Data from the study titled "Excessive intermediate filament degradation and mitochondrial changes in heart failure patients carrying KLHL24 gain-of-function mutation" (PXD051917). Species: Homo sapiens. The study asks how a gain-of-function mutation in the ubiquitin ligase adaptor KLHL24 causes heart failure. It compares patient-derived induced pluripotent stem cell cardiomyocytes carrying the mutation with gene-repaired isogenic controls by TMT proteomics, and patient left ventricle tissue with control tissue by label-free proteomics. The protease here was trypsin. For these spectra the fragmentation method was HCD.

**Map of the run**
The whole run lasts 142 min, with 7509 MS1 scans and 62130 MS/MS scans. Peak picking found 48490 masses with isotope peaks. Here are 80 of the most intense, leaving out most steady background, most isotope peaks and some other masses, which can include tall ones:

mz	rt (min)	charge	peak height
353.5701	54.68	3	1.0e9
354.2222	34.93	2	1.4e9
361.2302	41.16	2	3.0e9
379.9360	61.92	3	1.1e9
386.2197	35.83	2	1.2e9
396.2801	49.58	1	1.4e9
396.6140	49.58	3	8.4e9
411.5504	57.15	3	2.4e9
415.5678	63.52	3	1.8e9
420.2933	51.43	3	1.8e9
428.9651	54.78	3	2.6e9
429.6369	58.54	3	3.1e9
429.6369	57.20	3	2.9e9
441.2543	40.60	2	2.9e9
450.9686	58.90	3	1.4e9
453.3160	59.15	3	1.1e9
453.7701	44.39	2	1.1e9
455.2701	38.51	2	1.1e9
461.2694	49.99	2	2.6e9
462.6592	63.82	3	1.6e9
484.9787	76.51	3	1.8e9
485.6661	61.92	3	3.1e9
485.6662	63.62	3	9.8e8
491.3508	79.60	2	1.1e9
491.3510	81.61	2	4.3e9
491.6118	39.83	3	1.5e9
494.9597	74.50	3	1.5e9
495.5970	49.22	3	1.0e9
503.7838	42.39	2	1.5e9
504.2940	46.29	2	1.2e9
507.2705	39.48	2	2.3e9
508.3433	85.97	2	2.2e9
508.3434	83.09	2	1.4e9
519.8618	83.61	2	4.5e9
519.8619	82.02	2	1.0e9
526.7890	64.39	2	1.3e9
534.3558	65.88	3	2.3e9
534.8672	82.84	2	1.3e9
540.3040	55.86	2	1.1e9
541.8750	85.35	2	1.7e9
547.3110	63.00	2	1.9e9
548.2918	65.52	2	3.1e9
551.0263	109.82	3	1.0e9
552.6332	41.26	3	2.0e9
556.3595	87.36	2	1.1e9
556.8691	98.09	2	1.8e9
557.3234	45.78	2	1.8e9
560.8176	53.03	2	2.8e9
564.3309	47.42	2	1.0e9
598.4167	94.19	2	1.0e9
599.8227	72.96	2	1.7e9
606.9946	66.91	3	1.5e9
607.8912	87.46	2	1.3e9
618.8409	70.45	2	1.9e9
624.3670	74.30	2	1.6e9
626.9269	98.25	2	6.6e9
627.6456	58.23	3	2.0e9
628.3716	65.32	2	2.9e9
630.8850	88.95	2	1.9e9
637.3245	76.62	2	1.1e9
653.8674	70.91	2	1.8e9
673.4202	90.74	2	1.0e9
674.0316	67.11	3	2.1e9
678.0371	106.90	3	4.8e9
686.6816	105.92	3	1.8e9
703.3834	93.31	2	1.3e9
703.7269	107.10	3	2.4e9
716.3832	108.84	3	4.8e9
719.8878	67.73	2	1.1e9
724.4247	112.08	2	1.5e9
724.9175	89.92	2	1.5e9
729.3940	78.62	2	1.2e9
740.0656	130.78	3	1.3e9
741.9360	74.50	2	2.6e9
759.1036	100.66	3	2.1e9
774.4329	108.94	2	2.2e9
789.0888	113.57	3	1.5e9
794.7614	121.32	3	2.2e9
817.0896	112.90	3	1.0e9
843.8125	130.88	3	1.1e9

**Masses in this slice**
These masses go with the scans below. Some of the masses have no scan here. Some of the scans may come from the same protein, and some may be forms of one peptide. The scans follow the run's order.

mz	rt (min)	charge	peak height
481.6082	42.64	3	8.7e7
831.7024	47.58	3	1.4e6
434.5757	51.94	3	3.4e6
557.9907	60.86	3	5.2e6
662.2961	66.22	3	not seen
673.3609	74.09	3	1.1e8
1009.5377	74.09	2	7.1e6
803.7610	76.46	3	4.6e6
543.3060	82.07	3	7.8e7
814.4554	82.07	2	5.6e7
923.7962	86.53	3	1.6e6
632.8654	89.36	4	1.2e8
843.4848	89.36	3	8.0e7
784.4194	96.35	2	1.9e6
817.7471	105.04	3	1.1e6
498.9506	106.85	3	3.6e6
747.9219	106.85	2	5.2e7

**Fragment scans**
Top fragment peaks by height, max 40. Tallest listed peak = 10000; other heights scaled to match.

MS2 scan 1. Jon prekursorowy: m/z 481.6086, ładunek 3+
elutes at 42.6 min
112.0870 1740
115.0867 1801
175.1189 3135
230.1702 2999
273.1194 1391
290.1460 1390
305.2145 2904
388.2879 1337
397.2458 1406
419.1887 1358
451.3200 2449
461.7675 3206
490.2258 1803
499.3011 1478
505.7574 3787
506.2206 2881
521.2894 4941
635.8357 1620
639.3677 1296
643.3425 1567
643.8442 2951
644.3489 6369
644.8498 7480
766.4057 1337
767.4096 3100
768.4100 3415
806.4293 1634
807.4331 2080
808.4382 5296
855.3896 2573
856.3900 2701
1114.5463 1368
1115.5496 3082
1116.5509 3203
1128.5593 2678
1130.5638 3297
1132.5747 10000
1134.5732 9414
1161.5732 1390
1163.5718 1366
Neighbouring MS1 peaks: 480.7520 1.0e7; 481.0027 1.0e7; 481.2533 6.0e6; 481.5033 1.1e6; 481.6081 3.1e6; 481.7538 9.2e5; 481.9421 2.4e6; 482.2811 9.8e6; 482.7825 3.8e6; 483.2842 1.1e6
Best match: [+304.2071]-TDEGERK[+304.2071], 85% or [+304.2071]-SEEGERK[+304.2071], 5%
The evidence is split between these peptides.
From: Laminin subunit beta-1 (LAMB1, P07942)
What each peak is (top candidate):
521.2894 → b2
461.7675 → y5++
305.2145 → whole tag
451.3200 → y1
112.0870 → imm R-NH3
397.2458 → y4++

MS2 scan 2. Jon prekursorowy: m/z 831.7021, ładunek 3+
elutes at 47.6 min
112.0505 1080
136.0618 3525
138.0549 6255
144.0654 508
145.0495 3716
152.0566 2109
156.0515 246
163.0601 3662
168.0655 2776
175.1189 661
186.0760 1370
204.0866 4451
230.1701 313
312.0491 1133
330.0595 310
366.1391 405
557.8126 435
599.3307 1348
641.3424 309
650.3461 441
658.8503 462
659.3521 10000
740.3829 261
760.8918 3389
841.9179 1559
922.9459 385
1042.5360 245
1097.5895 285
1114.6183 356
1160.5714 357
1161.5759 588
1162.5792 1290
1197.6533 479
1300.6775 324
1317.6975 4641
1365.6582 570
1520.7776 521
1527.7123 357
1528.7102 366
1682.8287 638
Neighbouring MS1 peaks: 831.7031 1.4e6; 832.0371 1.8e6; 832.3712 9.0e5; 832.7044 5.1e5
Best match: [+304.2071]-GTN[+1378.4757]YTVR, 90%
From: Laminin subunit beta-1 (LAMB1, P07942)
What each peak is:
659.3521 → Y1++
138.0549 → HexNAc fragment oxonium
1317.6975 → Y1
204.0866 → HexNAc oxonium
760.8918 → Y2++
168.0655 → HexNAc-2H2O oxonium
841.9179 → Y3++
186.0760 → HexNAc-H2O oxonium
175.1189 → y1
1682.8287 → Y3
1520.7776 → Y2
144.0654 → HexNAc fragment oxonium
557.8126 → Y0++
366.1391 → HexHexNAc oxonium
922.9459 → Y4++
1114.6183 → Y0
740.3829 → b4

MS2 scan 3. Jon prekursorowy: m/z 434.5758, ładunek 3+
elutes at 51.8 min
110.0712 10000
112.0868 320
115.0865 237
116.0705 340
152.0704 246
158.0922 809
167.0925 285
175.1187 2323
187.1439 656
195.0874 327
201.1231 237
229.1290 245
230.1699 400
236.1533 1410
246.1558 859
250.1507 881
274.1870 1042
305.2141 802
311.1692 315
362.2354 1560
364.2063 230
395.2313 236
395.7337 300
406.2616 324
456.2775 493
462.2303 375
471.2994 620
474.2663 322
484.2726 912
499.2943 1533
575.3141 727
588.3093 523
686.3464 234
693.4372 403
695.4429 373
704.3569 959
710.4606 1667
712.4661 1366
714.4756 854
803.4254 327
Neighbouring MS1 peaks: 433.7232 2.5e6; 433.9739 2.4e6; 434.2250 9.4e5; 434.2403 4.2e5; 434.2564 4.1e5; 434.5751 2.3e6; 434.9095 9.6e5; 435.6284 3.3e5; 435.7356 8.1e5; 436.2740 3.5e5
Best match: [+304.2071]-GHVELSEAR, 99%
From: Zinc finger CCCH-type antiviral protein 1-like (ZC3HAV1L, Q96H79)
What each peak is:
110.0712 → imm H
175.1187 → y1
362.2354 → b1
499.2943 → b2
704.3569 → y6
250.1507 → b2++
246.1558 → y2
158.0922 → y1-NH3
305.2141 → whole tag
575.3141 → y5
471.2994 → a2
462.2303 → y4
803.4254 → y7
112.0868 → imm R-NH3
229.1290 → y2-NH3
201.1231 → internal LS
686.3464 → y6-H2O
364.2063 → b4++

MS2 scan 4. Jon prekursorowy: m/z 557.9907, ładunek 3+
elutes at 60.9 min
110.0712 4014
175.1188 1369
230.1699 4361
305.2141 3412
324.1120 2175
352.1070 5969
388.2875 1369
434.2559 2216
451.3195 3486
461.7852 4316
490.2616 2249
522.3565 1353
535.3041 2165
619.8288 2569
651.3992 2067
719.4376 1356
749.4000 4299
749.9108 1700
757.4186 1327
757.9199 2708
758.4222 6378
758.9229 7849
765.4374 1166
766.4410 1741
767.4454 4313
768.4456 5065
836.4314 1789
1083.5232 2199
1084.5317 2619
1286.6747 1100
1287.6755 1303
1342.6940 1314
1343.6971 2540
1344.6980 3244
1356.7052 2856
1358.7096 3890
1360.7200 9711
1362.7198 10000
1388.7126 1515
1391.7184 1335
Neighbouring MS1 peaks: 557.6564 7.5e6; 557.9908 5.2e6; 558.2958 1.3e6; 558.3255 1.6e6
Best match: [+304.2071]-ETVDSVERK[+304.2071] at M+1, 99%
From: Laminin subunit beta-1 (LAMB1, P07942)
What each peak is:
461.7852 → y5++
749.4000 → b4
451.3195 → y1
305.2141 → whole tag
434.2559 → b1
535.3041 → b2
836.4314 → b5
719.4376 → y3-NH3

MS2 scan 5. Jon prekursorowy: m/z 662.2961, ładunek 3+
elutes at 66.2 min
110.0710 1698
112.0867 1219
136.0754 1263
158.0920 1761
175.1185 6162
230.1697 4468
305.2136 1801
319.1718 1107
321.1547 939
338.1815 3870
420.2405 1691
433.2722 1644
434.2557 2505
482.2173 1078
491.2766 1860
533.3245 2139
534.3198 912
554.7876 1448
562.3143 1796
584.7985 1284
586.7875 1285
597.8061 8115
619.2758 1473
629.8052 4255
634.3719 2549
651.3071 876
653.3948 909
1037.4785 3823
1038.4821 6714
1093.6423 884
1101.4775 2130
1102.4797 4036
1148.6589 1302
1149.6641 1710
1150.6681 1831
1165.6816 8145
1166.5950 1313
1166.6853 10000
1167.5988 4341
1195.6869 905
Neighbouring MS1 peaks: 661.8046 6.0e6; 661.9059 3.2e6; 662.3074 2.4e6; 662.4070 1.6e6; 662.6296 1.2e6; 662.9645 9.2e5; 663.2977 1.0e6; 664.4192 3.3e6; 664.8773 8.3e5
Best match: [+304.2071]-GEC[+57.0215]QAC[+57.0215]DQLHFC[+57.0215]R, 90%
From: Zinc finger CCCH-type antiviral protein 1-like (ZC3HAV1L, Q96H79)
What each peak is:
175.1185 → y1
491.2766 → b2
305.2136 → whole tag
158.0920 → y1-NH3
110.0710 → imm H
619.2758 → y4
112.0867 → imm R-NH3
482.2173 → y3
651.3071 → b3

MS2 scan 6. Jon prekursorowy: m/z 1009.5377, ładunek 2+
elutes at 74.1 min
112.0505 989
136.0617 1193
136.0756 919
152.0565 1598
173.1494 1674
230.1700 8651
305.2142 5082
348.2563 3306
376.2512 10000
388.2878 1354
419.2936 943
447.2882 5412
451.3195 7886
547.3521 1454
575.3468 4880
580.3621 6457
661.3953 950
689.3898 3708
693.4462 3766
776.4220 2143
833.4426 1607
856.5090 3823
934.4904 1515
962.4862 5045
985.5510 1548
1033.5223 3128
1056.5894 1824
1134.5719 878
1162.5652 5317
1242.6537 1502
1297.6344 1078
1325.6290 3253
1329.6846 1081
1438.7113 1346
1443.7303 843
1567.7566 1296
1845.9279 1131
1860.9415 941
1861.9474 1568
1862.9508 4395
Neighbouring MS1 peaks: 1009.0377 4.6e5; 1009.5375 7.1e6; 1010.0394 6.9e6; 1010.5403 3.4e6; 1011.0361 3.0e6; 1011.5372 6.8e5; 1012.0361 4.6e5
Best match: [+304.2071]-AAQNSGEAEYIEK[+304.2071], 99%
From: Laminin subunit beta-1 (LAMB1, P07942)
What each peak is:
376.2512 → b1
451.3195 → y1
580.3621 → y2
447.2882 → b2
1162.5652 → b9
305.2142 → whole tag
962.4862 → b7
575.3468 → b3
856.5090 → y4
693.4462 → y3
689.3898 → b4
348.2563 → a1
1325.6290 → b10
1033.5223 → b8
776.4220 → b5
1056.5894 → y6
833.4426 → b6
985.5510 → y5
934.4904 → a7
1242.6537 → y8
547.3521 → a3
1438.7113 → b11
1567.7566 → b12
1329.6846 → y9
1297.6344 → a10
661.3953 → a4
419.2936 → a2
136.0756 → imm Y
1134.5719 → a9
1443.7303 → y10

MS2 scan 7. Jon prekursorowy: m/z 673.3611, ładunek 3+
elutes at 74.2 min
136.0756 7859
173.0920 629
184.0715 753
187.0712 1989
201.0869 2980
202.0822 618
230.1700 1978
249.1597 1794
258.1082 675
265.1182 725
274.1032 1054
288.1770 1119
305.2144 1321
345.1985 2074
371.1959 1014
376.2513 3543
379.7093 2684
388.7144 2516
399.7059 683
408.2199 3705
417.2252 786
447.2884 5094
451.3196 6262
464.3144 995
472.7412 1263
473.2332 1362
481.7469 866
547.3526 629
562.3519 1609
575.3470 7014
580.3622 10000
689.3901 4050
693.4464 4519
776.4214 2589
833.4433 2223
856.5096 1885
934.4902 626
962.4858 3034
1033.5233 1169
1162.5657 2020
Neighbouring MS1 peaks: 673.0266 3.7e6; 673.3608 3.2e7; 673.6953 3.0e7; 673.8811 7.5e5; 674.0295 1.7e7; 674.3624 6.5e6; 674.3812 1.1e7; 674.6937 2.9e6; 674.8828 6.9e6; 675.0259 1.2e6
The same neutral mass as scan 6, at another charge and at about the same time. The peaks in common include that scan's b6, b7, b8, b9, y1, y2, y3 and y4.
Best match: [+304.2071]-AAQNSGEAEYIEK[+304.2071], 99%
From: Laminin subunit beta-1 (LAMB1, P07942)
What each peak is:
580.3622 → y2
136.0756 → imm Y
575.3470 → b3
451.3196 → y1
447.2884 → b2
693.4464 → y3
689.3901 → b4
376.2513 → b1
962.4858 → b7
201.0869 → internal EA
776.4214 → b5
833.4433 → b6
1162.5657 → b9
187.0712 → internal GE
856.5096 → y4
562.3519 → y2-H2O
305.2144 → whole tag
1033.5233 → b8
274.1032 → internal SGE
184.0715 → internal NS-H2O
258.1082 → internal GEA
173.0920 → internal EA-CO
547.3526 → a3
934.4902 → a7
202.0822 → internal NS

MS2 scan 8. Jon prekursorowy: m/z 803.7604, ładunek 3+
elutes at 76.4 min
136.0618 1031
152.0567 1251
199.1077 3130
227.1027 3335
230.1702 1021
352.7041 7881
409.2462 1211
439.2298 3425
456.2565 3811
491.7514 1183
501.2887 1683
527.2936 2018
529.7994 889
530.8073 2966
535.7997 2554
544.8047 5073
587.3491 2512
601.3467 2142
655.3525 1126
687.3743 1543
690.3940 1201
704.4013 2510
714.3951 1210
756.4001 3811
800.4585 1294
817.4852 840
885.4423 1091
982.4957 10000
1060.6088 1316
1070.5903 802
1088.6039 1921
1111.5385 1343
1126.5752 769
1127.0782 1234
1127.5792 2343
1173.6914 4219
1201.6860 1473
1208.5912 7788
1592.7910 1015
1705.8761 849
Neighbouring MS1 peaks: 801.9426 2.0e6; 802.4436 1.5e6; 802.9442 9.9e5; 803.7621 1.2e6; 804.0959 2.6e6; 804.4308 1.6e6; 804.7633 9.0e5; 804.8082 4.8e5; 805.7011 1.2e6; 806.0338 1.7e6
Best match: [+304.2071]-RQDLPSSLPEPETQAPPRS, 99%
From: Protein phosphatase 1F (PPM1F, P49593)
What each peak is:
982.4957 → y9
352.7041 → b3++
1208.5912 → y11
544.8047 → b7++
1173.6914 → a8
456.2565 → y4
756.4001 → y7
439.2298 → y4-NH3
227.1027 → internal PE
199.1077 → internal PE-CO
535.7997 → b7-H2O++
704.4013 → b3
601.3467 → b8++
527.2936 → y5
1088.6039 → b7
501.2887 → b6++
687.3743 → b3-NH3
1201.6860 → b8
1111.5385 → y10
1060.6088 → a7
800.4585 → b4-NH3
409.2462 → b4++
714.3951 → b10++
491.7514 → y9++
655.3525 → y6
885.4423 → y8
1592.7910 → y15
1705.8761 → y16
817.4852 → b4
1070.5903 → b7-H2O

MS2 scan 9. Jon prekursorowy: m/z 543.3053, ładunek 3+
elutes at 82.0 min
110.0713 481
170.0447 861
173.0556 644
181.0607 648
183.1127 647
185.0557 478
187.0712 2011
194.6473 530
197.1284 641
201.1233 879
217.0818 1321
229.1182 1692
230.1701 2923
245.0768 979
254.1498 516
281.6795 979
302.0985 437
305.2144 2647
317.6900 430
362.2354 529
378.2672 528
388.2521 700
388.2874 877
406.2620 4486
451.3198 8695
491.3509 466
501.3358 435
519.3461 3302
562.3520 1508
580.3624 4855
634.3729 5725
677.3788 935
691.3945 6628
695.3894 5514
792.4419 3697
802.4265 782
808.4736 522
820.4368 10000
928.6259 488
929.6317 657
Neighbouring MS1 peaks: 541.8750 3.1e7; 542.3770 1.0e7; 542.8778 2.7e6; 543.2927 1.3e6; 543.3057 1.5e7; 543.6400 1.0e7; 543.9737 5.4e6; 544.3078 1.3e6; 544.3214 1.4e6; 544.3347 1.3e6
Best match: [+304.2071]-TLDGELDEK[+304.2071], 99%
From: Laminin subunit beta-1 (LAMB1, P07942)
What each peak is:
820.4368 → b5
451.3198 → y1
691.3945 → b4
634.3729 → b3
695.3894 → y3
580.3624 → y2
406.2620 → b1
792.4419 → a5
519.3461 → b2
305.2144 → whole tag
187.0712 → internal GE
229.1182 → internal LD
562.3520 → y2-H2O
217.0818 → internal DE-CO
281.6795 → y2-H2O++
245.0768 → internal DE
677.3788 → y3-H2O
201.1233 → internal LD-CO
802.4265 → b5-H2O
173.0556 → internal DG
378.2672 → a1
808.4736 → y4
491.3509 → a2
302.0985 → internal DGE
501.3358 → b2-H2O

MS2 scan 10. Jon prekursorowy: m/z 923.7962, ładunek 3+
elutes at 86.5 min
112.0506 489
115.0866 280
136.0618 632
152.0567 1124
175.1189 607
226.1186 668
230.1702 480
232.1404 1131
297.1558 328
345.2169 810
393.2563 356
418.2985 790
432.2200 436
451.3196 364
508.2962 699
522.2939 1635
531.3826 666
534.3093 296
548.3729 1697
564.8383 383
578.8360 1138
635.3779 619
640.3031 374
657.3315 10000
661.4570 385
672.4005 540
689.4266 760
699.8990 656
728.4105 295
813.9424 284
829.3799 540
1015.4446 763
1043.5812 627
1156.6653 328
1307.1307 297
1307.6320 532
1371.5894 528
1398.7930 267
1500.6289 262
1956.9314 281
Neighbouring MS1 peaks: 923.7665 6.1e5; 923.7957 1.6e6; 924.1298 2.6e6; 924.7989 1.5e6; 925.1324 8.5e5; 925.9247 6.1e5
Best match: [+304.2071]-LRDPQELLEGGNQGEGDPQAEGR, 99%
From: Protein phosphatase 1F (PPM1F, P49593)
What each peak is:
657.3315 → y6
522.2939 → b6++
578.8360 → b7++
232.1404 → y2
345.2169 → b3++
418.2985 → b1
1015.4446 → y10
689.4266 → b3
226.1186 → internal PQ
699.8990 → b9++
1043.5812 → b6
635.3779 → b8++
175.1189 → y1
672.4005 → b3-NH3
829.3799 → y8
1371.5894 → y14
432.2200 → y4
640.3031 → y6-NH3
297.1558 → internal PQA
1156.6653 → b7
728.4105 → b10++
813.9424 → b12++
1398.7930 → b9
1500.6289 → y15

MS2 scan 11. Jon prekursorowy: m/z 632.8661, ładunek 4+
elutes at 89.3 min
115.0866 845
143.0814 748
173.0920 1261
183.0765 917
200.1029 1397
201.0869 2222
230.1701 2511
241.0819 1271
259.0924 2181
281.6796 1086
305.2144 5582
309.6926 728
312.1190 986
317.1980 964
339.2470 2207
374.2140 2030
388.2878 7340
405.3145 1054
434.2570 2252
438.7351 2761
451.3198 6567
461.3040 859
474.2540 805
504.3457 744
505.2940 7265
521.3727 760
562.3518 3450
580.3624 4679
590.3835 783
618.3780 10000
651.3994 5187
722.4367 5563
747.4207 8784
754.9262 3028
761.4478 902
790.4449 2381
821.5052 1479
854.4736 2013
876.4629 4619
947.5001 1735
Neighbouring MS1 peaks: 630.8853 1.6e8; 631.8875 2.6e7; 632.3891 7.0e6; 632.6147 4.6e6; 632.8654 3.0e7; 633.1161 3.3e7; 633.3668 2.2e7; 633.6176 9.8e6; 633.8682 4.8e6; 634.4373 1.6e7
Best match: [+304.2071]-EALEEAEK[+304.2071]AQVAAEK[+304.2071], 99%
From: Laminin subunit beta-1 (LAMB1, P07942)
What each peak is:
618.3780 → b3
747.4207 → b4
505.2940 → b2
451.3198 → y1
305.2144 → whole tag
722.4367 → y4
651.3994 → y3
580.3624 → y2
876.4629 → b5
562.3518 → y2-H2O
754.9262 → b8++
790.4449 → b9++
434.2570 → b1
201.0869 → internal EA
259.0924 → internal EE
854.4736 → b10++
947.5001 → b6
821.5052 → y5
200.1029 → internal AQ
241.0819 → internal EE-H2O
173.0920 → internal EA-CO
281.6796 → y2-H2O++
317.1980 → y3-H2O++
183.0765 → internal EA-H2O
761.4478 → internal EK[+304.2071]AQ
115.0866 → internal AA-CO
590.3835 → a3
143.0814 → internal AA
504.3457 → internal K[+304.2071]A

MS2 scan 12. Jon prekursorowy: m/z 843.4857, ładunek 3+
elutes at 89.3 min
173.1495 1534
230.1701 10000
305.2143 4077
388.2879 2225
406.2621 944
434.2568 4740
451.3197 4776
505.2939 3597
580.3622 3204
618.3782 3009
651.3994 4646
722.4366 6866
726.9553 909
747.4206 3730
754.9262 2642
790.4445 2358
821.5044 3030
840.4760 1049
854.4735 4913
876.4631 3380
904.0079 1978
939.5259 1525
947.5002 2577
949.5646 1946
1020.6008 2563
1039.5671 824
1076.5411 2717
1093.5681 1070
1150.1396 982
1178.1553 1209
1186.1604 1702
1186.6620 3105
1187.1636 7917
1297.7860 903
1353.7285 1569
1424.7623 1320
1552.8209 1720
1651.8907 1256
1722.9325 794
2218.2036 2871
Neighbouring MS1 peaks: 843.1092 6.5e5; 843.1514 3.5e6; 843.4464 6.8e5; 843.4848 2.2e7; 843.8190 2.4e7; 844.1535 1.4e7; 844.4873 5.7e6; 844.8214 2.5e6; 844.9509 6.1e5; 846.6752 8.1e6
Same neutral mass as scan 11, at another charge and at about the same time. The peaks in common include scan 11's b8++, b9++, b10++, y1, y2, y3, y4 and y5.
Best match: [+304.2071]-EALEEAEK[+304.2071]AQVAAEK[+304.2071], 99%
From: Laminin subunit beta-1 (LAMB1, P07942)
What each peak is:
722.4366 → y4
854.4735 → b10++
451.3197 → y1
434.2568 → b1
651.3994 → y3
305.2143 → whole tag
747.4206 → b4
505.2939 → b2
876.4631 → b5
580.3622 → y2
821.5044 → y5
618.3782 → b3
1076.5411 → b7
754.9262 → b8++
947.5002 → b6
1020.6008 → y7
790.4445 → b9++
904.0079 → b11++
949.5646 → y6
939.5259 → b12++
406.2621 → a1
726.9553 → y8++
1039.5671 → b14++

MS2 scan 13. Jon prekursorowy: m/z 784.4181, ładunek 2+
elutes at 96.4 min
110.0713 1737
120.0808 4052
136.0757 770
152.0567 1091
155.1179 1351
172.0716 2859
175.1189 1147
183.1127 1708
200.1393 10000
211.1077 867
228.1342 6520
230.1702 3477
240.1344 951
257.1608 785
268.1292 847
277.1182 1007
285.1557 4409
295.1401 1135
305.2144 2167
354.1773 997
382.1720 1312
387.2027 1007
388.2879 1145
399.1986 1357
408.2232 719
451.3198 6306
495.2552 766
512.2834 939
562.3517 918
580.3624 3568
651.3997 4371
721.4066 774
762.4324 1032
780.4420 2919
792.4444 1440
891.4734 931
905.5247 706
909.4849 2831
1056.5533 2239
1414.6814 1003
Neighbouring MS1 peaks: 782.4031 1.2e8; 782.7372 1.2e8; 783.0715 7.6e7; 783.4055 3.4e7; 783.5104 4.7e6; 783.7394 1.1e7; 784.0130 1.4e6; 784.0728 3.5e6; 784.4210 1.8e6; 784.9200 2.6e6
Best match: NIGNLFEEAEK[+304.2071], 99%
From: Laminin subunit beta-1 (LAMB1, P07942)
What each peak is:
200.1393 → a2
228.1342 → b2
451.3198 → y1
285.1557 → b3
651.3997 → y3
120.0808 → imm F
580.3624 → y2
780.4420 → y4
172.0716 → internal GN
909.4849 → y5
1056.5533 → y6
305.2144 → whole tag
399.1986 → b4
382.1720 → b4-NH3
762.4324 → y4-H2O
277.1182 → internal FE
512.2834 → b5
891.4734 → y5-H2O
562.3517 → y2-H2O
211.1077 → b2-NH3
268.1292 → b3-NH3
257.1608 → a3
495.2552 → b5-NH3

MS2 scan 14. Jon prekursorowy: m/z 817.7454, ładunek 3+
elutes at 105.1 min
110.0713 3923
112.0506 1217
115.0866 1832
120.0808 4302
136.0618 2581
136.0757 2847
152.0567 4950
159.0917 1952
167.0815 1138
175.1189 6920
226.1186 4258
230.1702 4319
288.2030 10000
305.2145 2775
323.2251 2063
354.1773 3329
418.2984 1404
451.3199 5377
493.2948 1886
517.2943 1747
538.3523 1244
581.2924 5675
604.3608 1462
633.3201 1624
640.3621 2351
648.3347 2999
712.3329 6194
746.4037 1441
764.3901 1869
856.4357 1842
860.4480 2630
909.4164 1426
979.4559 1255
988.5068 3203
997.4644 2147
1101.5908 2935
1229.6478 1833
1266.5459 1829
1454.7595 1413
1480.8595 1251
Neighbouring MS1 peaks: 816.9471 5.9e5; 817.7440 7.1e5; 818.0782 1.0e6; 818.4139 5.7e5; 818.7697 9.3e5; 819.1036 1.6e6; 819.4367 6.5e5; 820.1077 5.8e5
Best match: [+304.2071]-M[+15.9949]EMPSTPQQLQNLTEDIR, 98%
From: Laminin subunit beta-1 (LAMB1, P07942)
What each peak is:
288.2030 → y2
175.1189 → y1
712.3329 → b3
581.2924 → b2
226.1186 → internal PQ
354.1773 → internal PQQ
988.5068 → y8
648.3347 → b3-CH4SO
1101.5908 → y9
305.2145 → whole tag
860.4480 → y7
997.4644 → b6
1229.6478 → y10
517.2943 → b2-CH4SO
633.3201 → y5
746.4037 → y6
1454.7595 → y12
979.4559 → b6-H2O

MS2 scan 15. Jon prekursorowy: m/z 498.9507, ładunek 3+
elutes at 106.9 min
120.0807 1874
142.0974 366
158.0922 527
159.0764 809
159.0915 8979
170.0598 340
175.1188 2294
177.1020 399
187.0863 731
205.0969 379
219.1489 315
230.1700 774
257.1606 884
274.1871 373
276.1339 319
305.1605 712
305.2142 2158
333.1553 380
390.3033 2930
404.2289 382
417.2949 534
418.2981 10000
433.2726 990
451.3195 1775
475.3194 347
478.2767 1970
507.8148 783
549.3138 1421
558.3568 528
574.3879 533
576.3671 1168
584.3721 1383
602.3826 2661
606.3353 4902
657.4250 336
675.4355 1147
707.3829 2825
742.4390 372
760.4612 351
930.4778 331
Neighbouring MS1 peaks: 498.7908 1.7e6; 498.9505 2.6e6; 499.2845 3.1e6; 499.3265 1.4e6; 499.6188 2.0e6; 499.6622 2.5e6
Best match: [+304.2071]-IPSWTGAGFVR, 99%
From: Laminin subunit beta-1 (LAMB1, P07942)
What each peak is:
418.2981 → b1
159.0915 → imm W
606.3353 → y6
390.3033 → a1
707.3829 → y7
602.3826 → b3
175.1188 → y1
305.2142 → whole tag
478.2767 → y4
120.0807 → imm F
549.3138 → y5
584.3721 → b3-H2O
257.1606 → y2-NH3
159.0764 → internal TG
574.3879 → a3
158.0922 → y1-NH3
177.1020 → internal GF-CO
404.2289 → y3-NH3
333.1553 → internal GAGF
205.0969 → internal GF
274.1871 → y2
276.1339 → internal AGF

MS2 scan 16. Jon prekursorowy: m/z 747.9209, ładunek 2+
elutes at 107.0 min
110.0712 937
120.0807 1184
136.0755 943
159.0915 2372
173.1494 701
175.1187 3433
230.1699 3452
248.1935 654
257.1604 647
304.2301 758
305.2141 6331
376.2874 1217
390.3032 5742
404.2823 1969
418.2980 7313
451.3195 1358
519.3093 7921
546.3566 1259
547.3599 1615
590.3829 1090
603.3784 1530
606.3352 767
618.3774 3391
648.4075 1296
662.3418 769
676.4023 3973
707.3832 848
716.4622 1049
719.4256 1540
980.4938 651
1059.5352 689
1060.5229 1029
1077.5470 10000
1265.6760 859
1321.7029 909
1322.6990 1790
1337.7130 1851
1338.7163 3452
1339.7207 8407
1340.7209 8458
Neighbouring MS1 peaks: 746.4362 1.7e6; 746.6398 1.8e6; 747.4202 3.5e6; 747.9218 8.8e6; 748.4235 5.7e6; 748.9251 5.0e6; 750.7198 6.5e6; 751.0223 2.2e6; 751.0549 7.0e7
The same neutral mass as scan 15, in a different charge state and at about the same time. Recurring here: scan 15's b1, y1, y6 and y7.
Best match: [+304.2071]-IPSWTGAGFVR, 99%
From: Laminin subunit beta-1 (LAMB1, P07942)
What each peak is:
1077.5470 → y10
418.2980 → b1
305.2141 → whole tag
390.3032 → a1
175.1187 → y1
159.0915 → imm W
120.0807 → imm F
1060.5229 → y10-NH3
707.3832 → y7
606.3352 → y6
1059.5352 → y10-H2O
980.4938 → y9
257.1604 → y2-NH3

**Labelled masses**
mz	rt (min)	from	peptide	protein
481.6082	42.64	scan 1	[+304.2071]-TDEGERK[+304.2071]	LAMB1
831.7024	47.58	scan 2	[+304.2071]-GTN[+1378.4757]YTVR	LAMB1
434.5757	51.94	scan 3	[+304.2071]-GHVELSEAR	ZC3HAV1L
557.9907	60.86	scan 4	[+304.2071]-ETVDSVERK[+304.2071] at M+1	LAMB1
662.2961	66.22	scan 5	[+304.2071]-GEC[+57.0215]QAC[+57.0215]DQLHFC[+57.0215]R	ZC3HAV1L
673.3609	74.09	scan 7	[+304.2071]-AAQNSGEAEYIEK[+304.2071]	LAMB1
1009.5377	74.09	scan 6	[+304.2071]-AAQNSGEAEYIEK[+304.2071]	LAMB1
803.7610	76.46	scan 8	[+304.2071]-RQDLPSSLPEPETQAPPRS	PPM1F
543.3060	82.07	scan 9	[+304.2071]-TLDGELDEK[+304.2071]	LAMB1
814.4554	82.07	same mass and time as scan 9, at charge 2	[+304.2071]-TLDGELDEK[+304.2071]	LAMB1
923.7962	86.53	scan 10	[+304.2071]-LRDPQELLEGGNQGEGDPQAEGR	PPM1F
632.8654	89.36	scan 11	[+304.2071]-EALEEAEK[+304.2071]AQVAAEK[+304.2071]	LAMB1
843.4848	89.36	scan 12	[+304.2071]-EALEEAEK[+304.2071]AQVAAEK[+304.2071]	LAMB1
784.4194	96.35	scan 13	NIGNLFEEAEK[+304.2071]	LAMB1
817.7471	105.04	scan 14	[+304.2071]-M[+15.9949]EMPSTPQQLQNLTEDIR	LAMB1
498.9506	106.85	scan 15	[+304.2071]-IPSWTGAGFVR	LAMB1
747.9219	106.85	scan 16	[+304.2071]-IPSWTGAGFVR	LAMB1

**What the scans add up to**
- Scans 1, 2, 4, 6, 7, 9, 11, 12, 13, 14, 15 and 16: 9 peptides of Laminin subunit beta-1 (LAMB1, P07942). These scans cover residues 580-590, 675-681, 1218-1226, 1245-1255, 1418-1424, 1531-1548, 1597-1611, 1662-1674 and 1689-1697 of its 1786 residues.
- Scans 3 and 5: 2 peptides of Zinc finger CCCH-type antiviral protein 1-like (ZC3HAV1L, Q96H79). These scans cover residues 28-36 and 97-109 of its 300 residues.
- Scans 8 and 10: 2 peptides of Protein phosphatase 1F (PPM1F, P49593). These scans cover residues 413-454 of its 454 residues.